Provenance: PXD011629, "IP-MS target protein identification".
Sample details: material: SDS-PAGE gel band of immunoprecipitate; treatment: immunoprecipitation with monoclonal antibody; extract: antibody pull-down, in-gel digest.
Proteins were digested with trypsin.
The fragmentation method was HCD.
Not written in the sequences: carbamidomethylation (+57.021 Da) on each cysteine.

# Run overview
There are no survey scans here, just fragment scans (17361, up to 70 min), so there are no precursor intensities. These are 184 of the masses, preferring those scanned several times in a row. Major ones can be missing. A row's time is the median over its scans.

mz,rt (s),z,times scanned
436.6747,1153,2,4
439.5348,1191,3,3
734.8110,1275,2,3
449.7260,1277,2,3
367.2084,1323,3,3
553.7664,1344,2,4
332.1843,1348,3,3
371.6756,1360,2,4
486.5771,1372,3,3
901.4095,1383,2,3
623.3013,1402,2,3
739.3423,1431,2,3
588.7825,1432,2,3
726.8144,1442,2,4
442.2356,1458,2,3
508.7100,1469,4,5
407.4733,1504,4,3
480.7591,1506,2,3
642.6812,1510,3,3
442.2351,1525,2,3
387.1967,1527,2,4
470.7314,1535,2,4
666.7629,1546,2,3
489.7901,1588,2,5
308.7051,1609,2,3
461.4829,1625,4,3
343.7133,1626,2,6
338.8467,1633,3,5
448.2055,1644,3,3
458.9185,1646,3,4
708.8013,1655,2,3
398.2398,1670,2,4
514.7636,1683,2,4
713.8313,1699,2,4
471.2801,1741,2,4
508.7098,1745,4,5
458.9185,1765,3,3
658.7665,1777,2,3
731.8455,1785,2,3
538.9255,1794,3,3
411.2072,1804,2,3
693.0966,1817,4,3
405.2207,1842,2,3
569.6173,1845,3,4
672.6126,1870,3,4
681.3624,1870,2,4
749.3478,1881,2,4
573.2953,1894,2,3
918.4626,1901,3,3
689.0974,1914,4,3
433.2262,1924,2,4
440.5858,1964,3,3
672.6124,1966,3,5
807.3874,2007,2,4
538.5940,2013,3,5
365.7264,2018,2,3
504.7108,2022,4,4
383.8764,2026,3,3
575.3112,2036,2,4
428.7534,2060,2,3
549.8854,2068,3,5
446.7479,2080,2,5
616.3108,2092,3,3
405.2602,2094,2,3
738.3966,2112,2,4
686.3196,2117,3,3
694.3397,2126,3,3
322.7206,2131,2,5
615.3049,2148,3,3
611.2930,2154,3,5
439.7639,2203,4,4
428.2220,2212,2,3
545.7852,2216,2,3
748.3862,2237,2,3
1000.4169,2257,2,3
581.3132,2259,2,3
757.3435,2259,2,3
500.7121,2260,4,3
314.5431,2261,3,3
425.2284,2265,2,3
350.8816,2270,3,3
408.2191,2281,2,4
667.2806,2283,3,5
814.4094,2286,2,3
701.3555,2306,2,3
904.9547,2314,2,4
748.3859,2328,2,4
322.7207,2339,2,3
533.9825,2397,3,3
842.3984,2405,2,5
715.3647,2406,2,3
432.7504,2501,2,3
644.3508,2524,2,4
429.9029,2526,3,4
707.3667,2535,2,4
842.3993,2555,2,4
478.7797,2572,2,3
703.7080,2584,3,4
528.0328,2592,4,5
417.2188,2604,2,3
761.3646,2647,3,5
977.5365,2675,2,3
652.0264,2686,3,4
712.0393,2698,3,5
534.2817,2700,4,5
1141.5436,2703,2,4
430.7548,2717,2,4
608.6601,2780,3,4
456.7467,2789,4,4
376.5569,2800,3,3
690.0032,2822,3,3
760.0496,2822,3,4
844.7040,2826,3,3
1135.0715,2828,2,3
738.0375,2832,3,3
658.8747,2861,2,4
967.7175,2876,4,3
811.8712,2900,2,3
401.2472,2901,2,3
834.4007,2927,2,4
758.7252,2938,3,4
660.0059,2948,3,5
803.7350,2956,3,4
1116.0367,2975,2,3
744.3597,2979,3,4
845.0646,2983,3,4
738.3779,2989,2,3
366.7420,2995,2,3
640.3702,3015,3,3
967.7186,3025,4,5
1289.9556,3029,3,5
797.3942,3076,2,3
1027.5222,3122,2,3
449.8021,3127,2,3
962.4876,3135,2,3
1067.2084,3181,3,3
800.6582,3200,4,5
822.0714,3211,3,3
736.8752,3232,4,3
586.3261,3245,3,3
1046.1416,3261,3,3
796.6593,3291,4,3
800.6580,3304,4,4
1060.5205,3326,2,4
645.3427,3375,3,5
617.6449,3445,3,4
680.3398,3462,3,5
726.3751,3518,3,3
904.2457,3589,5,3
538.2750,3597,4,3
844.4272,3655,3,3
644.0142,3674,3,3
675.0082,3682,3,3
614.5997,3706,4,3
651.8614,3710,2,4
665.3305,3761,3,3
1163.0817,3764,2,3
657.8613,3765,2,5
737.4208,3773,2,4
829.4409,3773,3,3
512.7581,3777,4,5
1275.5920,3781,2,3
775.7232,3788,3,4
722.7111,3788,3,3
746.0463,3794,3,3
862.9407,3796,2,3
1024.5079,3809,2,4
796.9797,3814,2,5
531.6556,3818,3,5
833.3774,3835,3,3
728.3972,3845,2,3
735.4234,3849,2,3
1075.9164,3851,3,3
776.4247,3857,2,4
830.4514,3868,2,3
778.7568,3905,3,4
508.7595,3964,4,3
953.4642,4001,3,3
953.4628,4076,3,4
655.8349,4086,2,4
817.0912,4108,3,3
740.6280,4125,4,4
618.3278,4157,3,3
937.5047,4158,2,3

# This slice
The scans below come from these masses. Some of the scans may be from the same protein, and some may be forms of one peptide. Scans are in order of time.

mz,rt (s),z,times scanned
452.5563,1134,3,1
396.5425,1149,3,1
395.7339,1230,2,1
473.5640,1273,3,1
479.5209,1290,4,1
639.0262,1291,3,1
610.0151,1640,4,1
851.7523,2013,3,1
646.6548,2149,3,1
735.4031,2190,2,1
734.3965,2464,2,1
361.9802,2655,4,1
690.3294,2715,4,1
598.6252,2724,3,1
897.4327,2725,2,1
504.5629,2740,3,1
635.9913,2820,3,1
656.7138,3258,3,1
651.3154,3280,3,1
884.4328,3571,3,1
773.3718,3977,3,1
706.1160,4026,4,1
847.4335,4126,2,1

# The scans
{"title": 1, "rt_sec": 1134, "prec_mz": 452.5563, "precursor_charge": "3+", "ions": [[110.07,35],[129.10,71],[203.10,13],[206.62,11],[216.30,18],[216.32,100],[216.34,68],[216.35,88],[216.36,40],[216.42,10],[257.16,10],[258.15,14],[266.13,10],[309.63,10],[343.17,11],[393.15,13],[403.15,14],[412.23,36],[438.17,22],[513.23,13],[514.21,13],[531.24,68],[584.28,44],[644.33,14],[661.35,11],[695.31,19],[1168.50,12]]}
Peaks accounted for: y3 +HQK at 412.23 | y3++ at 206.62 | y5 +GD at 584.28 | b5 at 531.24 | b5++ at 266.13 | b6 +L at 644.33 | y1-H2O at 129.10 | y2-H2O at 257.16 | y2-NH3 at 258.15 | y6-NH3 at 695.31 | b5-H2O at 513.23 | b5-NH3 at 514.21 | TEGD internal at 403.15 | QGDH internal at 438.17 | imm H at 110.07
Suggested sequence: KTEGDLQGDHQK - 90%

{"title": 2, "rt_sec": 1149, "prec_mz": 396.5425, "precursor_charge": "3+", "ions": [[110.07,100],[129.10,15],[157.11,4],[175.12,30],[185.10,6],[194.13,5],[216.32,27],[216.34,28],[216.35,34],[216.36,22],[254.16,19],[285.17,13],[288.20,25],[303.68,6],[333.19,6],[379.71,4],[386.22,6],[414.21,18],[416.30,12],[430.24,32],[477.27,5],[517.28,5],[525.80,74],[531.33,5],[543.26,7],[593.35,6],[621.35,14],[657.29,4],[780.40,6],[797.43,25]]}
Peaks accounted for: y1 +R at 175.12 | y2 +L at 288.20 | y3 +K at 416.30 | y4 +D at 531.33 | b2 +RQ at 285.17 | b3 +E at 414.21 | b4 +E at 543.26 | b5 +N at 657.29 | y1-H2O at 157.11 | a3 at 386.22
Suggested sequence: RQEENDKLR - 99%

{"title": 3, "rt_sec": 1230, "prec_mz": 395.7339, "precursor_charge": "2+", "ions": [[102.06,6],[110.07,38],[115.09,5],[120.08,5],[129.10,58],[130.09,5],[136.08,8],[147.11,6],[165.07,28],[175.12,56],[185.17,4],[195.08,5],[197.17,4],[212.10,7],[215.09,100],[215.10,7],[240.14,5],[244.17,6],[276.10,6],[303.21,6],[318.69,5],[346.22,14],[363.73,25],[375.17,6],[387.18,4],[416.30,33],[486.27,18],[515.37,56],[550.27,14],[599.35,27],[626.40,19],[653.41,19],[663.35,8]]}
Peaks accounted for: y1 +R at 175.12 | y2 +K at 303.21 | y3 +L at 416.30 | y4 +V at 515.37 | b3 +MSG at 276.10 | b4 +V at 375.17
Suggested sequence: MSGVLKR - 60% / M[+15.9949]GVALRK - 5%
The evidence is split between these peptides.

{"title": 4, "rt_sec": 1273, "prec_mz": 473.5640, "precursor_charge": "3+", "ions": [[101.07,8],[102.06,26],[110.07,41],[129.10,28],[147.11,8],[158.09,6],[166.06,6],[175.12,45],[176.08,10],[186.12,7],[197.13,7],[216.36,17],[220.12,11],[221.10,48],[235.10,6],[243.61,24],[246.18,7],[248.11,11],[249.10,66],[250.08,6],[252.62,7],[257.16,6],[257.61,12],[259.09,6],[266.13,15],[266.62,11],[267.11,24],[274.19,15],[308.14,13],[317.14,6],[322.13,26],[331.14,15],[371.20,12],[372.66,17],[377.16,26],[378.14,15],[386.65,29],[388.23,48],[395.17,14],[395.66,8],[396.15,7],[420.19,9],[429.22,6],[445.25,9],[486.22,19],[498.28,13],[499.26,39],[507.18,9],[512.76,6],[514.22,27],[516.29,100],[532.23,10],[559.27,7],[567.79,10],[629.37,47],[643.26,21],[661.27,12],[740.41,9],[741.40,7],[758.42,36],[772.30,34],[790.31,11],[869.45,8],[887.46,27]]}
Peaks accounted for: y1 +R at 175.12 | y2 +V at 274.19 | y3 +N at 388.23 | y4 +Q at 516.29 | y5 +I at 629.37 | y6 +E at 758.42 | y7 +E at 887.46 | y8++ +H at 512.76 | b2 +EH at 267.11 | b3 +Q at 395.17 | b4 +H at 532.23 | b4++ at 266.62 | b5 +E at 661.27 | b5++ at 331.14 | b6 +E at 790.31 | b6++ at 395.66 | y1-NH3 at 158.09 | y2-NH3 at 257.16 | y3-NH3 at 371.20 | y4-H2O at 498.28 | y4-NH3 at 499.26 | y6-H2O at 740.41 | y6-NH3 at 741.40 | y7-H2O at 869.45 | y9-H2O++ at 567.79 | b2-H2O at 249.10 | b3-H2O at 377.16 | b3-NH3 at 378.14 | b4-H2O at 514.22 | b4-H2O++ at 257.61 | b5-H2O at 643.26 | b5-H2O++ at 322.13 | b6-H2O at 772.30 | b6-H2O++ at 386.65 | a1 at 102.06 | EE internal at 259.09 | HQ internal at 266.13 | HEE internal at 396.15 | imm Q at 101.07 | imm H at 110.07
Suggested sequence: EHQHEEIQNVR - 99%

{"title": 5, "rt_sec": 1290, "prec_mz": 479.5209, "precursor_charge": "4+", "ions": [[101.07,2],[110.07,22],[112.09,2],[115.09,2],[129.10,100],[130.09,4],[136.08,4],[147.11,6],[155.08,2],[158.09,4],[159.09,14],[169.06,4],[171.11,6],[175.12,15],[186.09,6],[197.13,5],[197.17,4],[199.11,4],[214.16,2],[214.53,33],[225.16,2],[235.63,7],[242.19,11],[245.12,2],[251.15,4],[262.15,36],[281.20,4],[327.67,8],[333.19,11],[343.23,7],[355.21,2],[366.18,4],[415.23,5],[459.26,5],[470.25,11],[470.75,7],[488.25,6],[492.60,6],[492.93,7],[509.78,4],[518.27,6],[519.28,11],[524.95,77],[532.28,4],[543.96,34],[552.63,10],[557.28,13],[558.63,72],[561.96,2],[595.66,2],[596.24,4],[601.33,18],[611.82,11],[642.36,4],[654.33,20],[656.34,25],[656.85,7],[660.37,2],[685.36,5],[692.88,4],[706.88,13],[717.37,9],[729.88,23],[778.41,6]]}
Peaks accounted for: y1 +R at 175.12 | y2 +S at 262.15 | y4 +PE at 488.25 | y6 +PA at 656.34 | y8++ +QR at 470.75 | y11++ +PQG at 611.82 | y13+++ +PR at 492.60 | y14+++ +P at 524.95 | y15+++ +T at 558.63 | y16+++ +K at 601.33 | b2 +LK at 242.19 | b3 +T at 343.23 | y1-NH3 at 158.09 | y2-NH3 at 245.12 | y13-NH3++ at 729.88 | y14-NH3++ at 778.41 | b2-NH3 at 225.16 | TP-CO internal at 171.11 | TP internal at 199.11 | imm Q at 101.07 | imm R-NH3 at 112.09 | y13+++ M+1 at 492.93
Suggested sequence: LKTPPRPQGQRPAPESR - 99%
Looks chimeric with: ANHEGSWPSHGTR, 3+, precursor 479.22. Ions: b2 at 186.09 | y3 at 333.19 | y4 at 470.25 | y5 at 557.28 | b6 at 596.24 | y6 at 654.33

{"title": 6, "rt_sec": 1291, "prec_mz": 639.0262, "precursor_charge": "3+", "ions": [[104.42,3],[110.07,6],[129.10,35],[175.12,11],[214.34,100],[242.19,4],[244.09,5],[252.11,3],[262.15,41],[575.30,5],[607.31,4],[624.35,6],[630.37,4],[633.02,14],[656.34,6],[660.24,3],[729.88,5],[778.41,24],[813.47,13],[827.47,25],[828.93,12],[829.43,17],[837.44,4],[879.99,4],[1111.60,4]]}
The same neutral mass as scan 5, at another charge and at about the same time. Shared peaks include that scan's b2, y1, y2 and y6.
Peaks accounted for: y1 +R at 175.12 | y2 +S at 262.15 | y6 at 656.34 | y15++ at 837.44 | b2 +LK at 242.19 | b11++ at 630.37 | b15++ at 827.47 | y13-NH3++ at 729.88 | y14-NH3++ at 778.41 | y15-NH3++ at 828.93 | precursor-H2O+++ at 633.02 | y15-NH3++ M+1 at 829.43
Suggested sequence: LKTPPRPQGQRPAPESR - 90%

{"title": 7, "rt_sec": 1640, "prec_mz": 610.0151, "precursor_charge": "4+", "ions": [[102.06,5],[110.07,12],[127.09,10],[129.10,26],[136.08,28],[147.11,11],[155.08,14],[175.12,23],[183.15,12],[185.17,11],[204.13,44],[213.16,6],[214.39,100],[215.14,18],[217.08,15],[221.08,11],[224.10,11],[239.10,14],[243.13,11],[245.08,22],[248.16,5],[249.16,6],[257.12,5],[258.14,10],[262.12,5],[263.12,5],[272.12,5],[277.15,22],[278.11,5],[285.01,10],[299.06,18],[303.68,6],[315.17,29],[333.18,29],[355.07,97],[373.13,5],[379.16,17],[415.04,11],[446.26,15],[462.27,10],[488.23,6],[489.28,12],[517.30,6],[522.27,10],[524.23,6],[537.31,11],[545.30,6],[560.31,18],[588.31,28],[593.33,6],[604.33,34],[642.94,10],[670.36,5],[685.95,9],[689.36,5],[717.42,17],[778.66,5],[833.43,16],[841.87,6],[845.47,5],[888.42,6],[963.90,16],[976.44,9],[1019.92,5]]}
Peaks accounted for: y1 +R at 175.12 | y4 +AKD at 489.28 | y5 +A at 560.31 | y6 +E at 689.36 | y14++ at 841.87 | y16++ +ED at 963.90 | y16+++ at 642.94 | y17+++ +E at 685.95 | imm E at 102.06 | imm Y at 136.08
Suggested sequence: NGPLEEDGERYDEDEEAAKDR - 90%

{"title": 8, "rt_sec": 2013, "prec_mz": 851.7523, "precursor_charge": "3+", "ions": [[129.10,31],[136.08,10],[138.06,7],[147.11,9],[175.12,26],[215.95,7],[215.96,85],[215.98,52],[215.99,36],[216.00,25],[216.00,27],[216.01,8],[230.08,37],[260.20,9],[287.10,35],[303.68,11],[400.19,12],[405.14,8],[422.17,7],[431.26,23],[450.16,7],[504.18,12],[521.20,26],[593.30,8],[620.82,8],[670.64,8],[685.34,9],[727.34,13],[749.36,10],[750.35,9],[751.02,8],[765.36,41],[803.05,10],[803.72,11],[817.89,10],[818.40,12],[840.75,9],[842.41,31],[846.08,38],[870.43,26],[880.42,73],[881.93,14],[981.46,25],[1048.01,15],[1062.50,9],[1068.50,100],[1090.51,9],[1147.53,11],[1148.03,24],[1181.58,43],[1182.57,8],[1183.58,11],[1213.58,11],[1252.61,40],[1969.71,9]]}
Peaks accounted for: y1 +K at 147.11 | y2 +L at 260.20 | y4 +GN at 431.26 | y14++ at 842.41 | b3 +RQD at 400.19 | b7 at 870.43 | b10++ +VRD at 620.82 | b11++ +E at 685.34 | b12++ +Q at 749.36 | b13++ +H at 817.89 | b14++ +Q at 881.93 | b18++ at 1090.51 | b19++ +N at 1147.53 | y1-H2O at 129.10 | precursor-NH3+++ at 846.08 | b13++ M+1 at 818.40 | b19++ M+1 at 1148.03
Suggested sequence: RQDLEVEVRDEQHQCSLGNLK - 99%
Looks chimeric with: NNGYAISTPTSEQYR, 2+, precursor 850.90. Ions: y1 at 175.12 | y7 at 880.42 | y8 at 981.46 | y9 at 1068.50 | y10 at 1181.58 | y11 at 1252.61

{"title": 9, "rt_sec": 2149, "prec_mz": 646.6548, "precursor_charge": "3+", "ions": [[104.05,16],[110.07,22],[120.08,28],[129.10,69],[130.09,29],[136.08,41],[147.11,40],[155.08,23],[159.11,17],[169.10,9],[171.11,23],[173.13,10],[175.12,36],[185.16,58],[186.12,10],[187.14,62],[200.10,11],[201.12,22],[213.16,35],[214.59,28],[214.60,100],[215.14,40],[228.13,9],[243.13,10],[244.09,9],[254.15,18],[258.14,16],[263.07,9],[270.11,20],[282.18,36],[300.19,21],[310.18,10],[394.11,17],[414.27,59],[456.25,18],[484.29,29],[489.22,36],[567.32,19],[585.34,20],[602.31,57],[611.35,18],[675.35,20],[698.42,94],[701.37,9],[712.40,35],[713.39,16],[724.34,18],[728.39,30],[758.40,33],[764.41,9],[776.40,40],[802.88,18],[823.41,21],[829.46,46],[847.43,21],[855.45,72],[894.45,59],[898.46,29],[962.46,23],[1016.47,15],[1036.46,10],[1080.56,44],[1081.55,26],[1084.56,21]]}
Peaks accounted for: y1 +K at 147.11 | y3++ +AV at 159.11 | y4 +P at 414.27 | y6 +NM[+15.9949] at 675.35 | y7 +T at 776.40 | y8 +A at 847.43 | y9 +D at 962.46 | b2 +KG at 186.12 | b5 +QAV at 484.29 | b6 +T at 585.34 | b7 +L at 698.42 | b8 +M at 829.46 | y1-H2O at 129.10 | y1-NH3 at 130.09 | y3-NH3 at 300.19 | y6-CH4SO at 611.35 | y7-CH4SO at 712.40 | y9-CH4SO at 898.46 | b2-NH3 at 169.10 | b6-H2O at 567.32 | MM[+15.9949]D internal at 394.11 | imm M at 104.05
Suggested sequence: KGQAVTLMM[+15.9949]DATNM[+15.9949]PAVK - 98%

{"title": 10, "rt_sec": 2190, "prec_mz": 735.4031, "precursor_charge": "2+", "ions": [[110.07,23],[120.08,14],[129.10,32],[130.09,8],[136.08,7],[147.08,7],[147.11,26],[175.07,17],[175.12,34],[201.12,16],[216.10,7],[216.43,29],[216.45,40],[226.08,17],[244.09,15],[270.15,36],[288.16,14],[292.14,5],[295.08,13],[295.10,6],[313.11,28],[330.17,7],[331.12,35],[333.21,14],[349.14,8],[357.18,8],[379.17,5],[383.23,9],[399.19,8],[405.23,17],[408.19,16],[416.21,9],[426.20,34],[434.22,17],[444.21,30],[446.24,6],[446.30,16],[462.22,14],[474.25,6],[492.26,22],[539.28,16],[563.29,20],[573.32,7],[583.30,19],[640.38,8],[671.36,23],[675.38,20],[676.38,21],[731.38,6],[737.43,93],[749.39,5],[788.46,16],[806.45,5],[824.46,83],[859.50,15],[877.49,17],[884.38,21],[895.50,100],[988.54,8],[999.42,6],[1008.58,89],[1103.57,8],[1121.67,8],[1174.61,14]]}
Peaks accounted for: y1 +K at 147.11 | y3 +SV at 333.21 | y4 +I at 446.30 | y6 +GH at 640.38 | y7 +P at 737.43 | y8 +S at 824.46 | y9 +A at 895.50 | y10 +L at 1008.58 | y11 +L at 1121.67 | b2 +SS at 175.07 | b4 +SS at 349.14 | b5 +L at 462.22 | y1-H2O at 129.10 | y1-NH3 at 130.09 | y8-H2O at 806.45 | y9-H2O at 877.49 | b3-H2O at 244.09 | b4-H2O at 331.12 | b5-H2O at 444.21 | a2 at 147.08 | a5 at 434.22 | SL internal at 201.12 | SSL-H2O internal at 270.15 | SSL internal at 288.16 | PGH internal at 292.14 | SPGH internal at 379.17 | PGHI internal at 405.23 | PGHIS internal at 492.26 | imm H at 110.07
Suggested sequence: SSSSLLASPGHISVK - 99%
Looks chimeric with: KGWLSLHTGNLDGEDHAAER, 3+, precursor 736.03. Ions: y1 at 175.12 | y4 at 446.24 | y5 at 583.30 | y8 at 884.38 | y9 at 999.42

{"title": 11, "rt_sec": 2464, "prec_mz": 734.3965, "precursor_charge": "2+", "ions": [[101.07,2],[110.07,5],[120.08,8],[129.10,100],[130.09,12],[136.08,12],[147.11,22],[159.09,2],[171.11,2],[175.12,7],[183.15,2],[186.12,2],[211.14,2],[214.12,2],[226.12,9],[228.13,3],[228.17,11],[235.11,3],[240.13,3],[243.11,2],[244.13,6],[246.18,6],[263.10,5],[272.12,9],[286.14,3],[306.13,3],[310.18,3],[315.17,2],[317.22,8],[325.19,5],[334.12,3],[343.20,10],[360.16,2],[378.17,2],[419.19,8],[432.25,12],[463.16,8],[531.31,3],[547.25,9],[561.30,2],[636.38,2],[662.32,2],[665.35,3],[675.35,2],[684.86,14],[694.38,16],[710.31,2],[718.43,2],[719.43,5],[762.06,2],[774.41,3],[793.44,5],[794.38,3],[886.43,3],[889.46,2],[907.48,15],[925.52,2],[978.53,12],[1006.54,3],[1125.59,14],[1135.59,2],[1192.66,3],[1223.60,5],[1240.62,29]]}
Peaks accounted for: -
Suggested sequence: no reliable match

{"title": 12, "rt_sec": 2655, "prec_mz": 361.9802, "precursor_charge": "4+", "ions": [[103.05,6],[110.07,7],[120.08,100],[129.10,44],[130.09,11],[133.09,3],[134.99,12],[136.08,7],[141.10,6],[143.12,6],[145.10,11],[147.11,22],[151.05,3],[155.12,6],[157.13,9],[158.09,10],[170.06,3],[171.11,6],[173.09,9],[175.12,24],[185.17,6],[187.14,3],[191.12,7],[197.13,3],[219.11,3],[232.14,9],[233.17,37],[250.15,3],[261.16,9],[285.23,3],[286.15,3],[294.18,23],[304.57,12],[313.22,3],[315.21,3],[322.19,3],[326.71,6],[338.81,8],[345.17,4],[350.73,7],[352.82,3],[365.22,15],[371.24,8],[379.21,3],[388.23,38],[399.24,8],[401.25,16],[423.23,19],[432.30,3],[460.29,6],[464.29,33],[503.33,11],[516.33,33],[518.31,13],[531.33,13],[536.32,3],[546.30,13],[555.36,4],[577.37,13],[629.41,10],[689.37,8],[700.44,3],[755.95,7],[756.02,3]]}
Peaks accounted for: y1 +R at 175.12 | y2 +G at 232.14 | y4 +GV at 388.23 | y5 +K at 516.33 | y6 +I at 629.41 | y6++ at 315.21 | y7 +A at 700.44 | y7++ at 350.73 | y8++ +T at 401.25 | b3 +KIA at 313.22 | b4 +F at 460.29 | b5 +A at 531.33 | y1-NH3 at 158.09 | y5-NH3++ at 250.15 | a3 at 285.23 | a4 at 432.30 | a5 at 503.33 | imm F at 120.08
Suggested sequence: KIAFAITAIKGVGR - 99%
Looks chimeric with: REIFITFR, 3+, precursor 361.21. Ions: b2 at 286.15 | y2 at 322.19 | b3 at 399.24 | y3 at 423.23 | y4 at 536.32 | b4 at 546.30

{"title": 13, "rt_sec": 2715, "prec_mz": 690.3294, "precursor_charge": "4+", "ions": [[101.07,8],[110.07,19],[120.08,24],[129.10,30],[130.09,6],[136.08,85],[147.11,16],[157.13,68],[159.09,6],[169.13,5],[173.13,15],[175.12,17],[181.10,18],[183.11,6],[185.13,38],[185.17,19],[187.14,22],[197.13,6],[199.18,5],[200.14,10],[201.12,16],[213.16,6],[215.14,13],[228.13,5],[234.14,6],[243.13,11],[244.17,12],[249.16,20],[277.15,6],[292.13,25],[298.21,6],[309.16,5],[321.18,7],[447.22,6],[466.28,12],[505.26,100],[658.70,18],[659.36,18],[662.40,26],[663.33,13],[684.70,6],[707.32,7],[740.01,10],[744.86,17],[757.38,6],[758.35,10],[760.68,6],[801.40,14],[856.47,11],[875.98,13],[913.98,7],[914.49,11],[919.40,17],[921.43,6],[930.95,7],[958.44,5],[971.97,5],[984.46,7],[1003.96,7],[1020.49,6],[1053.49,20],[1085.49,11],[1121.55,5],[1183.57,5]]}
Peaks accounted for: y1 +K at 147.11 | y2 +S at 234.14 | y3 +S at 321.18 | y5 +PS at 505.26 | y7 +SD at 707.32 | y9 +PD at 919.40 | y12++ +HRI at 663.33 | y13++ +Y at 744.86 | y14++ +I at 801.40 | y17++ +M[+15.9949]EE at 1003.96 | y18++ +Y at 1085.49 | b2 +AI at 185.13 | b3 +I at 298.21 | y1-H2O at 129.10 | y1-NH3 at 130.09 | y16-H2O++ at 921.43 | y17-CH4SO++ at 971.97 | y18-CH4SO++ at 1053.49 | a2 at 157.13 | EI-CO internal at 215.14 | EI internal at 243.13 | IY-CO internal at 249.16 | IY internal at 277.15 | YQ internal at 292.13 | imm Q at 101.07 | imm H at 110.07 | imm Y at 136.08
Suggested sequence: AIIYQYM[+15.9949]EEIYHRIPDSDPSSSK - 99%

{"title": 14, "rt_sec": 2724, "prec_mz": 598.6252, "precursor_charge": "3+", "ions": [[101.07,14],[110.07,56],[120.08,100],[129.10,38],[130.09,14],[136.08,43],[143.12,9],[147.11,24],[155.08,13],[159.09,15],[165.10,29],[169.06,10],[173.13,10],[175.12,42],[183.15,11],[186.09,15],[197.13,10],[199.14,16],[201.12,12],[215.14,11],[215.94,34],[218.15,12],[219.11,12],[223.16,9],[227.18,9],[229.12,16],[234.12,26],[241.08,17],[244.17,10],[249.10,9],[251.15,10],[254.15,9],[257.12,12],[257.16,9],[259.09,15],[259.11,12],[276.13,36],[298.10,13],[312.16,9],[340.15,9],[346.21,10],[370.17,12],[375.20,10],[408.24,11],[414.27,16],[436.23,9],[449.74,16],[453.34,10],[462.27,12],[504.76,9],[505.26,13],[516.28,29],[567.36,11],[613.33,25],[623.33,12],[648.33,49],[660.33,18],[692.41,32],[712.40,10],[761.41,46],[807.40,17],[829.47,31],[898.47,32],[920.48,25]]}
Peaks accounted for: y1 +K at 147.11 | y4 +PAV at 414.27 | b2 +GQ at 186.09 | b3 +A at 257.12 | y1-H2O at 129.10 | y1-NH3 at 130.09 | b2-NH3 at 169.06 | imm Q at 101.07
Suggested sequence: GQAVTLM[+15.9949]MDATNMPAVK - 30% / GQAVTLMMDATNM[+15.9949]PAVK - 30% / GQAVTLMM[+15.9949]DATNMPAVK - 30%
Too few site-determining ions to place the modification firmly.

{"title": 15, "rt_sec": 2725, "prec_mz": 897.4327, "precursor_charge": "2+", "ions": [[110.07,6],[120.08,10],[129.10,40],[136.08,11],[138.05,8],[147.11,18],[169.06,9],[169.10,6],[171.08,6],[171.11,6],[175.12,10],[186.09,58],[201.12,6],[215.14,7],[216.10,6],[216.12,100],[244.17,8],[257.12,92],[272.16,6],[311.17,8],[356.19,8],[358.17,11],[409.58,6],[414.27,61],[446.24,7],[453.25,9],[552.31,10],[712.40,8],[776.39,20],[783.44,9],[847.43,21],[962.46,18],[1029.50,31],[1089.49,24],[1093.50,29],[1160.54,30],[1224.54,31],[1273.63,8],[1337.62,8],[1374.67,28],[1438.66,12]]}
Compared with scan 9, this peptide measures about 144.09 Da lighter. Shared peaks include scan 9's y1, y4, y7, y8 and y9.
Peaks accounted for: y1 +K at 147.11 | y4 +PAV at 414.27 | y7 +TNM[+15.9949] at 776.39 | y8 +A at 847.43 | y9 +D at 962.46 | y10 +M at 1093.50 | y11 +M at 1224.54 | y12 +L at 1337.62 | y13 +T at 1438.66 | b2 +GQ at 186.09 | b3 +A at 257.12 | b4 +V at 356.19 | y1-H2O at 129.10 | y7-CH4SO at 712.40 | y8-CH4SO at 783.44 | y10-CH4SO at 1029.50 | y11-CH4SO at 1160.54 | y12-CH4SO at 1273.63 | y13-CH4SO at 1374.67 | b2-NH3 at 169.06 | b6-H2O at 552.31 | PA internal at 169.10 | AV internal at 171.11 | VT internal at 201.12 | TL internal at 215.14 | TN internal at 216.10 | AVT internal at 272.16
Suggested sequence: GQAVTLMMDATNM[+15.9949]PAVK - 99%

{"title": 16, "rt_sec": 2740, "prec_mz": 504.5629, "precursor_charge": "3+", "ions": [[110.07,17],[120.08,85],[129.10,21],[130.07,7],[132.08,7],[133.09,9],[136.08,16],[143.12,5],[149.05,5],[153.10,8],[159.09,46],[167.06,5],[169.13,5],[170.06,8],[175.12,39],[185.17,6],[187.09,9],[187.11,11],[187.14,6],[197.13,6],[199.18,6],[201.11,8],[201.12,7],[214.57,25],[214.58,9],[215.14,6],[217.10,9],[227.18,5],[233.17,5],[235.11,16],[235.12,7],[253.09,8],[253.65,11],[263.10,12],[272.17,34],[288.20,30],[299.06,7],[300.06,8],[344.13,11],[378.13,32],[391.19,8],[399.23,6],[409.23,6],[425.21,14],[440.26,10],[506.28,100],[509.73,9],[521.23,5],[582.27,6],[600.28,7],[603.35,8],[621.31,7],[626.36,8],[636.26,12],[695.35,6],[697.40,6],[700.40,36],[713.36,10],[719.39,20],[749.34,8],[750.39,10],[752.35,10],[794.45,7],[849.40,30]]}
Peaks accounted for: y1 +R at 175.12 | y2 +P at 272.17 | y3 +H at 409.23 | y4 +P at 506.28 | y4++ at 253.65 | y5 +D at 621.31 | y6 +M at 752.35 | y7 +P at 849.40 | y7++ at 425.21 | b2 +FD at 263.10 | b3 +D at 378.13 | y8-NH3++ at 509.73 | a2 at 235.11 | PH internal at 235.12 | PMD internal at 344.13 | imm H at 110.07 | imm F at 120.08 | imm W at 159.09
Suggested sequence: FDDVWPMDPHPR - 99%

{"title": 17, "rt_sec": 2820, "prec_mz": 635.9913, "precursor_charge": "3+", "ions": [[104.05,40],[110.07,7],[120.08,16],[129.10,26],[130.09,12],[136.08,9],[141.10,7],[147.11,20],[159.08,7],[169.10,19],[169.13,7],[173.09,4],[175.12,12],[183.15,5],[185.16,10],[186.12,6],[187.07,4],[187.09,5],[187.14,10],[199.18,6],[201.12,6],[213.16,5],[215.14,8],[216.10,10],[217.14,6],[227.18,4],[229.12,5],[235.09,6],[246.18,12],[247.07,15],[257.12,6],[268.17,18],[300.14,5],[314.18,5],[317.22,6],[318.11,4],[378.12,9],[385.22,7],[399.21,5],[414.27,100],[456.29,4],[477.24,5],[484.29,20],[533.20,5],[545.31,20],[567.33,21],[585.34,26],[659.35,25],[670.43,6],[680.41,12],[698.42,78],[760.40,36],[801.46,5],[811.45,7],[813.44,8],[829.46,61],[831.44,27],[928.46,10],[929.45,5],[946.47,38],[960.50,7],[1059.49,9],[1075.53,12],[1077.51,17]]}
Compared with scan 9, this peptide measures about 31.99 Da lighter. Recurring here: that scan's b2, b5, b6, b7, b8, y1 and y4.
Peaks accounted for: y1 +K at 147.11 | y2 +V at 246.18 | y3 +A at 317.22 | y4 +P at 414.27 | y5 +M at 545.31 | y6 +N at 659.35 | y7 +T at 760.40 | y8 +A at 831.44 | y9 +D at 946.47 | y10 +M at 1077.51 | b2 +KG at 186.12 | b3 +Q at 314.18 | b4 +A at 385.22 | b5 +V at 484.29 | b6 +T at 585.34 | b7 +L at 698.42 | b8 +M at 829.46 | b9 +M at 960.50 | b10 +D at 1075.53 | y1-H2O at 129.10 | y1-NH3 at 130.09 | y9-H2O at 928.46 | y9-NH3 at 929.45 | y10-H2O at 1059.49 | b2-NH3 at 169.10 | b6-H2O at 567.33 | b7-H2O at 680.41 | b8-H2O at 811.45 | a5 at 456.29 | a7 at 670.43 | a8 at 801.46 | DA-CO internal at 159.08 | AT internal at 173.09 | DA internal at 187.07 | TL-CO internal at 187.14 | VT internal at 201.12 | TL internal at 215.14 | TN internal at 216.10 | MD internal at 247.07 | GQA internal at 257.12 | PAV internal at 268.17 | MPA internal at 300.14 | MDA internal at 318.11 | MMD internal at 378.12 | MPAV internal at 399.21 | imm M at 104.05
Suggested sequence: KGQAVTLMMDATNMPAVK - 99%

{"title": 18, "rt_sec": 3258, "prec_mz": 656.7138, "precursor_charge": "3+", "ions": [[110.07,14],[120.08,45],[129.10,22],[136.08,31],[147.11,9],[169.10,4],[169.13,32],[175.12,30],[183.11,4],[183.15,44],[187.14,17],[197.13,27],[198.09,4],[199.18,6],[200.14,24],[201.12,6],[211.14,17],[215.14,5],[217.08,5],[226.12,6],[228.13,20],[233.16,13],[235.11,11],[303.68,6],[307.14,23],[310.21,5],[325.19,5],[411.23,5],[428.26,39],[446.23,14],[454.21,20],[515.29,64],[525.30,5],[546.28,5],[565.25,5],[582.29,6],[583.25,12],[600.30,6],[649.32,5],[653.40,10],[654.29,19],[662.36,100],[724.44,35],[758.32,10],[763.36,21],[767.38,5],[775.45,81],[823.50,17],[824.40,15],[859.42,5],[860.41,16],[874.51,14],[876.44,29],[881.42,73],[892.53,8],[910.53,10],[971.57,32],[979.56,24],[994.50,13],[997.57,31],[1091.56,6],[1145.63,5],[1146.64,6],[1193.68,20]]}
Peaks accounted for: y1 +R at 175.12 | y4 +PVG at 428.26 | y5 +S at 515.29 | y6 +F at 662.36 | y7 +L at 775.45 | y8 +V at 874.51 | y9 +P at 971.57 | y11 +SS at 1145.63 | b7 at 653.40 | b8 +A at 724.44 | b9 +V at 823.50 | b10 +S at 910.53 | b11 +S at 997.57 | b13 +PV at 1193.68 | y4-NH3 at 411.23 | b2-NH3 at 169.10 | b10-H2O at 892.53 | b11-H2O at 979.56 | PV-CO internal at 169.13 | LP-CO internal at 183.15 | PV internal at 197.13 | LP internal at 211.14 | FS internal at 235.11 | PVL internal at 310.21 | PLGSAV internal at 525.30 | imm F at 120.08 | y11 M+1 at 1146.64
Suggested sequence: KGLPLGSAVSSPVLFSPVGR - 99%

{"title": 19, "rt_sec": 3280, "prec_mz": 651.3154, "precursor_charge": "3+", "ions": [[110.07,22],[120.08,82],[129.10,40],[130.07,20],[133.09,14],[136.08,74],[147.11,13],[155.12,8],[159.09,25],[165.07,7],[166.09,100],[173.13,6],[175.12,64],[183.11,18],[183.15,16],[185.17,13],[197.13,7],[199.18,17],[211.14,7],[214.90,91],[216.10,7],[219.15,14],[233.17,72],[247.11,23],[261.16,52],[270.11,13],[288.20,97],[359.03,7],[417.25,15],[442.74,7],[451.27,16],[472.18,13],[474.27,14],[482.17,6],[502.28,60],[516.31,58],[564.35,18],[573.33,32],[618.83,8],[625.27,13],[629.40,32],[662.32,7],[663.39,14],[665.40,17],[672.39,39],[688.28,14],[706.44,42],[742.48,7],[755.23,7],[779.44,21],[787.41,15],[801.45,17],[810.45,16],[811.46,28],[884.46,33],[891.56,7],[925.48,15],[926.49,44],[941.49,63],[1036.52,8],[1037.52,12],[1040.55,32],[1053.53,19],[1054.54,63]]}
Peaks accounted for: y1 +R at 175.12 | y2 +L at 288.20 | y3 +Y at 451.27 | y4 +L at 564.35 | y5 +T at 665.40 | y6 +N at 779.44 | b5 at 625.27 | b4-NH3++ at 247.11 | imm F at 120.08 | imm Y at 136.08 | imm W at 159.09
Suggested sequence: KMSYDWSQFNTLYLR - 99%

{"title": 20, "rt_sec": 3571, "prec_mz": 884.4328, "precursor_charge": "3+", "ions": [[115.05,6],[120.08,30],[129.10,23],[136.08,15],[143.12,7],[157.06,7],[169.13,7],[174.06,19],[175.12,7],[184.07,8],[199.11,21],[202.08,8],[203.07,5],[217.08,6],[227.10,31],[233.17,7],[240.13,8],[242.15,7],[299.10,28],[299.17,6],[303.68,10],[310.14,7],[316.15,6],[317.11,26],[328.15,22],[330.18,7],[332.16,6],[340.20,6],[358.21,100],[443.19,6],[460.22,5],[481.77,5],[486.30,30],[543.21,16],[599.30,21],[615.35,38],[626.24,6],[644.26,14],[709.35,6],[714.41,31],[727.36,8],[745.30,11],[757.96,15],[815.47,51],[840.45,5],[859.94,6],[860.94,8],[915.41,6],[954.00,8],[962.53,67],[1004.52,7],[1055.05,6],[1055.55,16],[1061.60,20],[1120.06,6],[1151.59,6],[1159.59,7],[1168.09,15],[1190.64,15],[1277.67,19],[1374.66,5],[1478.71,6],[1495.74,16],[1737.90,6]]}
Peaks accounted for: y4 at 358.21 | y5 +K at 486.30 | y6 +E at 615.35 | y7 +V at 714.41 | y8 +T at 815.47 | y9 +F at 962.53 | y9++ at 481.77 | y10 +V at 1061.60 | y11 +E at 1190.64 | y12 +S at 1277.67 | y13 +W[+31.9898] at 1495.74 | y17++ at 954.00 | y18++ +T at 1004.52 | y19++ +T at 1055.05 | y21++ +PE at 1168.09 | b2 +GG at 115.05 | b3 +S at 202.08 | b4 +D at 317.11 | b6 +PE at 543.21 | b7 +T at 644.26 | b8 +T at 745.30 | b10 +GI at 915.41 | y1-H2O at 129.10 | y4-H2O at 340.20 | y6-H2O++ at 299.17 | y13-NH3 at 1478.71 | y15-H2O++ at 859.94 | y21-NH3++ at 1159.59 | b3-H2O at 184.07 | b4-H2O at 299.10 | b7-H2O at 626.24 | PE-CO internal at 199.11 | SD internal at 203.07 | SE internal at 217.08 | PE internal at 227.10 | IQ internal at 242.15 | PET-H2O internal at 310.14 | SEV internal at 316.15 | PET internal at 328.15 | IW[+31.9898] internal at 332.16 | QIW[+31.9898] internal at 460.22 | PETTGI internal at 599.30 | imm F at 120.08
Suggested sequence: GGSDPETTGIQIW[+31.9898]SEVFTVEKPGGK - 90%

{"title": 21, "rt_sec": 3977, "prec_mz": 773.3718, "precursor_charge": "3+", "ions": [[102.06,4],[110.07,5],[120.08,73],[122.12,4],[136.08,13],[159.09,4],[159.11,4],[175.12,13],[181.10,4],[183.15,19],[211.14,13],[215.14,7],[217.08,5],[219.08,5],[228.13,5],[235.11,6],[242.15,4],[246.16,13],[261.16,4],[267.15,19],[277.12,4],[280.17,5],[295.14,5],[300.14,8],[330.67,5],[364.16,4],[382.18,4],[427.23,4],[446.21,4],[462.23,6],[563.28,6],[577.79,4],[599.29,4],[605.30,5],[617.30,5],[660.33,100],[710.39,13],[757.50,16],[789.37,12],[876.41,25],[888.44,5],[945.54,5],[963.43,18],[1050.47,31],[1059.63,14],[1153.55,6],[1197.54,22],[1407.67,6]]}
Peaks accounted for: y1 +R at 175.12 | y2 +A at 246.16 | y4 +SE at 462.23 | y5 +T at 563.28 | y6 +P at 660.33 | y6++ at 330.67 | y7 +E at 789.37 | y8 +S at 876.41 | y9 +S at 963.43 | y10 +S at 1050.47 | y11 +F at 1197.54 | y13 +PI at 1407.67 | b2 +FF at 295.14 | b3 +S at 382.18 | b3-H2O at 364.16 | a2 at 267.15 | PI-CO internal at 183.15 | PI internal at 211.14 | TL internal at 215.14 | SE internal at 217.08 | FS internal at 235.11 | IF internal at 261.16 | imm E at 102.06 | imm F at 120.08 | imm W at 159.09
Suggested sequence: FFSWTLEPIFSSSEPTSEAR - 99%

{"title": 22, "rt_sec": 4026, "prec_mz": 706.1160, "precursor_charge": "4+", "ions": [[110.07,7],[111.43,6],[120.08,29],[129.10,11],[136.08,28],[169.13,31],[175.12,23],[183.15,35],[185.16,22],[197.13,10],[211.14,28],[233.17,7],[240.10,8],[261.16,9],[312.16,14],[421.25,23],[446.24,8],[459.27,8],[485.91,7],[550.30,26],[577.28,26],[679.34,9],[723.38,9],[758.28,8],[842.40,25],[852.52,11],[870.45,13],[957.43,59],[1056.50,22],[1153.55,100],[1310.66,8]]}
Peaks accounted for: y1 +R at 175.12 | y3 +FV at 421.25 | y4 +E at 550.30 | y5 +E at 679.34 | y6 +Y at 842.40 | y7 +D at 957.43 | y8 +V at 1056.50 | y9 +P at 1153.55 | y9++ at 577.28 | b6 at 723.38 | b7 +F at 870.45 | a2 at 185.16 | PV-CO internal at 169.13 | PL-CO internal at 183.15 | PV internal at 197.13 | PL internal at 211.14 | IF-CO internal at 233.17 | IF internal at 261.16 | PVD internal at 312.16 | imm H at 110.07 | imm F at 120.08 | imm Y at 136.08
Suggested sequence: VIFHPEFLSSTSPLLPVDYEEFVR - 90%

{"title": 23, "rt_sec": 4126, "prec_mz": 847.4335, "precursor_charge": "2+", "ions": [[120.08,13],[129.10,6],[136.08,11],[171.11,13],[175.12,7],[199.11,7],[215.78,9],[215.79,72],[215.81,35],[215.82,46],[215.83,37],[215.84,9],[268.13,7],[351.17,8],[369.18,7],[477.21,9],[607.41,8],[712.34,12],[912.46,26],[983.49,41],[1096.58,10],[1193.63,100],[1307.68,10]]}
Peaks accounted for: -
Suggested sequence: no confident match

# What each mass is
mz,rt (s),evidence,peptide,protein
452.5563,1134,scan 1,KTEGDLQGDHQK,NDUFAF1
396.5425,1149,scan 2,RQEENDKLR,SPTAN1
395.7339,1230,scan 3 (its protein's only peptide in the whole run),MSGVLKR (uncertain),"Inositol hexakisphosphate and diphosphoinositol-pentakisphosphate kinase (A0A804NCK7), if the peptide is right (rests on one peptide)"
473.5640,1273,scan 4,EHQHEEIQNVR,ATL3
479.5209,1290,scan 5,LKTPPRPQGQRPAPESR,RNF5
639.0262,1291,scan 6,LKTPPRPQGQRPAPESR,RNF5
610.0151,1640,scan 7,NGPLEEDGERYDEDEEAAKDR,GYS1
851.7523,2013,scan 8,RQDLEVEVRDEQHQCSLGNLK,ESYT2
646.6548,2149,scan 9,KGQAVTLMM[+15.9949]DATNM[+15.9949]PAVK,FDFT1
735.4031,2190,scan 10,SSSSLLASPGHISVK,ESYT2
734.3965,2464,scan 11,not assigned,-
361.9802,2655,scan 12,KIAFAITAIKGVGR,RPS18
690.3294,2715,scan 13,AIIYQYM[+15.9949]EEIYHRIPDSDPSSSK,FDFT1
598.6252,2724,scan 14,GQAVTLM[+15.9949]MDATNMPAVK (site uncertain),FDFT1
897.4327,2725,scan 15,GQAVTLMMDATNM[+15.9949]PAVK,FDFT1
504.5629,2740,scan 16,FDDVWPMDPHPR,HAX1
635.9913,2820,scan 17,KGQAVTLMMDATNMPAVK,FDFT1
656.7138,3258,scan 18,KGLPLGSAVSSPVLFSPVGR,NUP133
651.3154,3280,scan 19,KMSYDWSQFNTLYLR,NDUFAF1
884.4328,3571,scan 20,GGSDPETTGIQIW[+31.9898]SEVFTVEKPGGK,ATL3
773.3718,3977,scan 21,FFSWTLEPIFSSSEPTSEAR,UBAC2
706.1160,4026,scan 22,VIFHPEFLSSTSPLLPVDYEEFVR,GYS1
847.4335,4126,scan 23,not assigned,-

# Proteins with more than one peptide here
- Scans 1 and 19: 2 peptides of Complex I intermediate-associated protein 30, mitochondrial (NDUFAF1, Q9Y375, Homo sapiens). These scans cover residues 54-65 and 197-211 of its 327 residues.
- Scans 4 and 20: 2 peptides of Atlastin-3 (ATL3, Q6DD88, Homo sapiens). These scans cover residues 110-134 and 240-250 of its 541 residues.
- Scans 7 and 22: 2 peptides of Glycogen [starch] synthase, muscle (GYS1, P13807, Homo sapiens). These scans cover residues 475-498 and 665-685 of its 737 residues.
- Scans 8 and 10: 2 peptides of Extended synaptotagmin-2 (ESYT2, A0FGR8, Homo sapiens). These scans cover residues 597-617 and 736-750 of its 921 residues.
- Scans 9, 13, 14, 15 and 17: 3 peptides of Squalene synthase (FDFT1, P37268, Homo sapiens). These scans cover residues 318-358 of its 417 residues.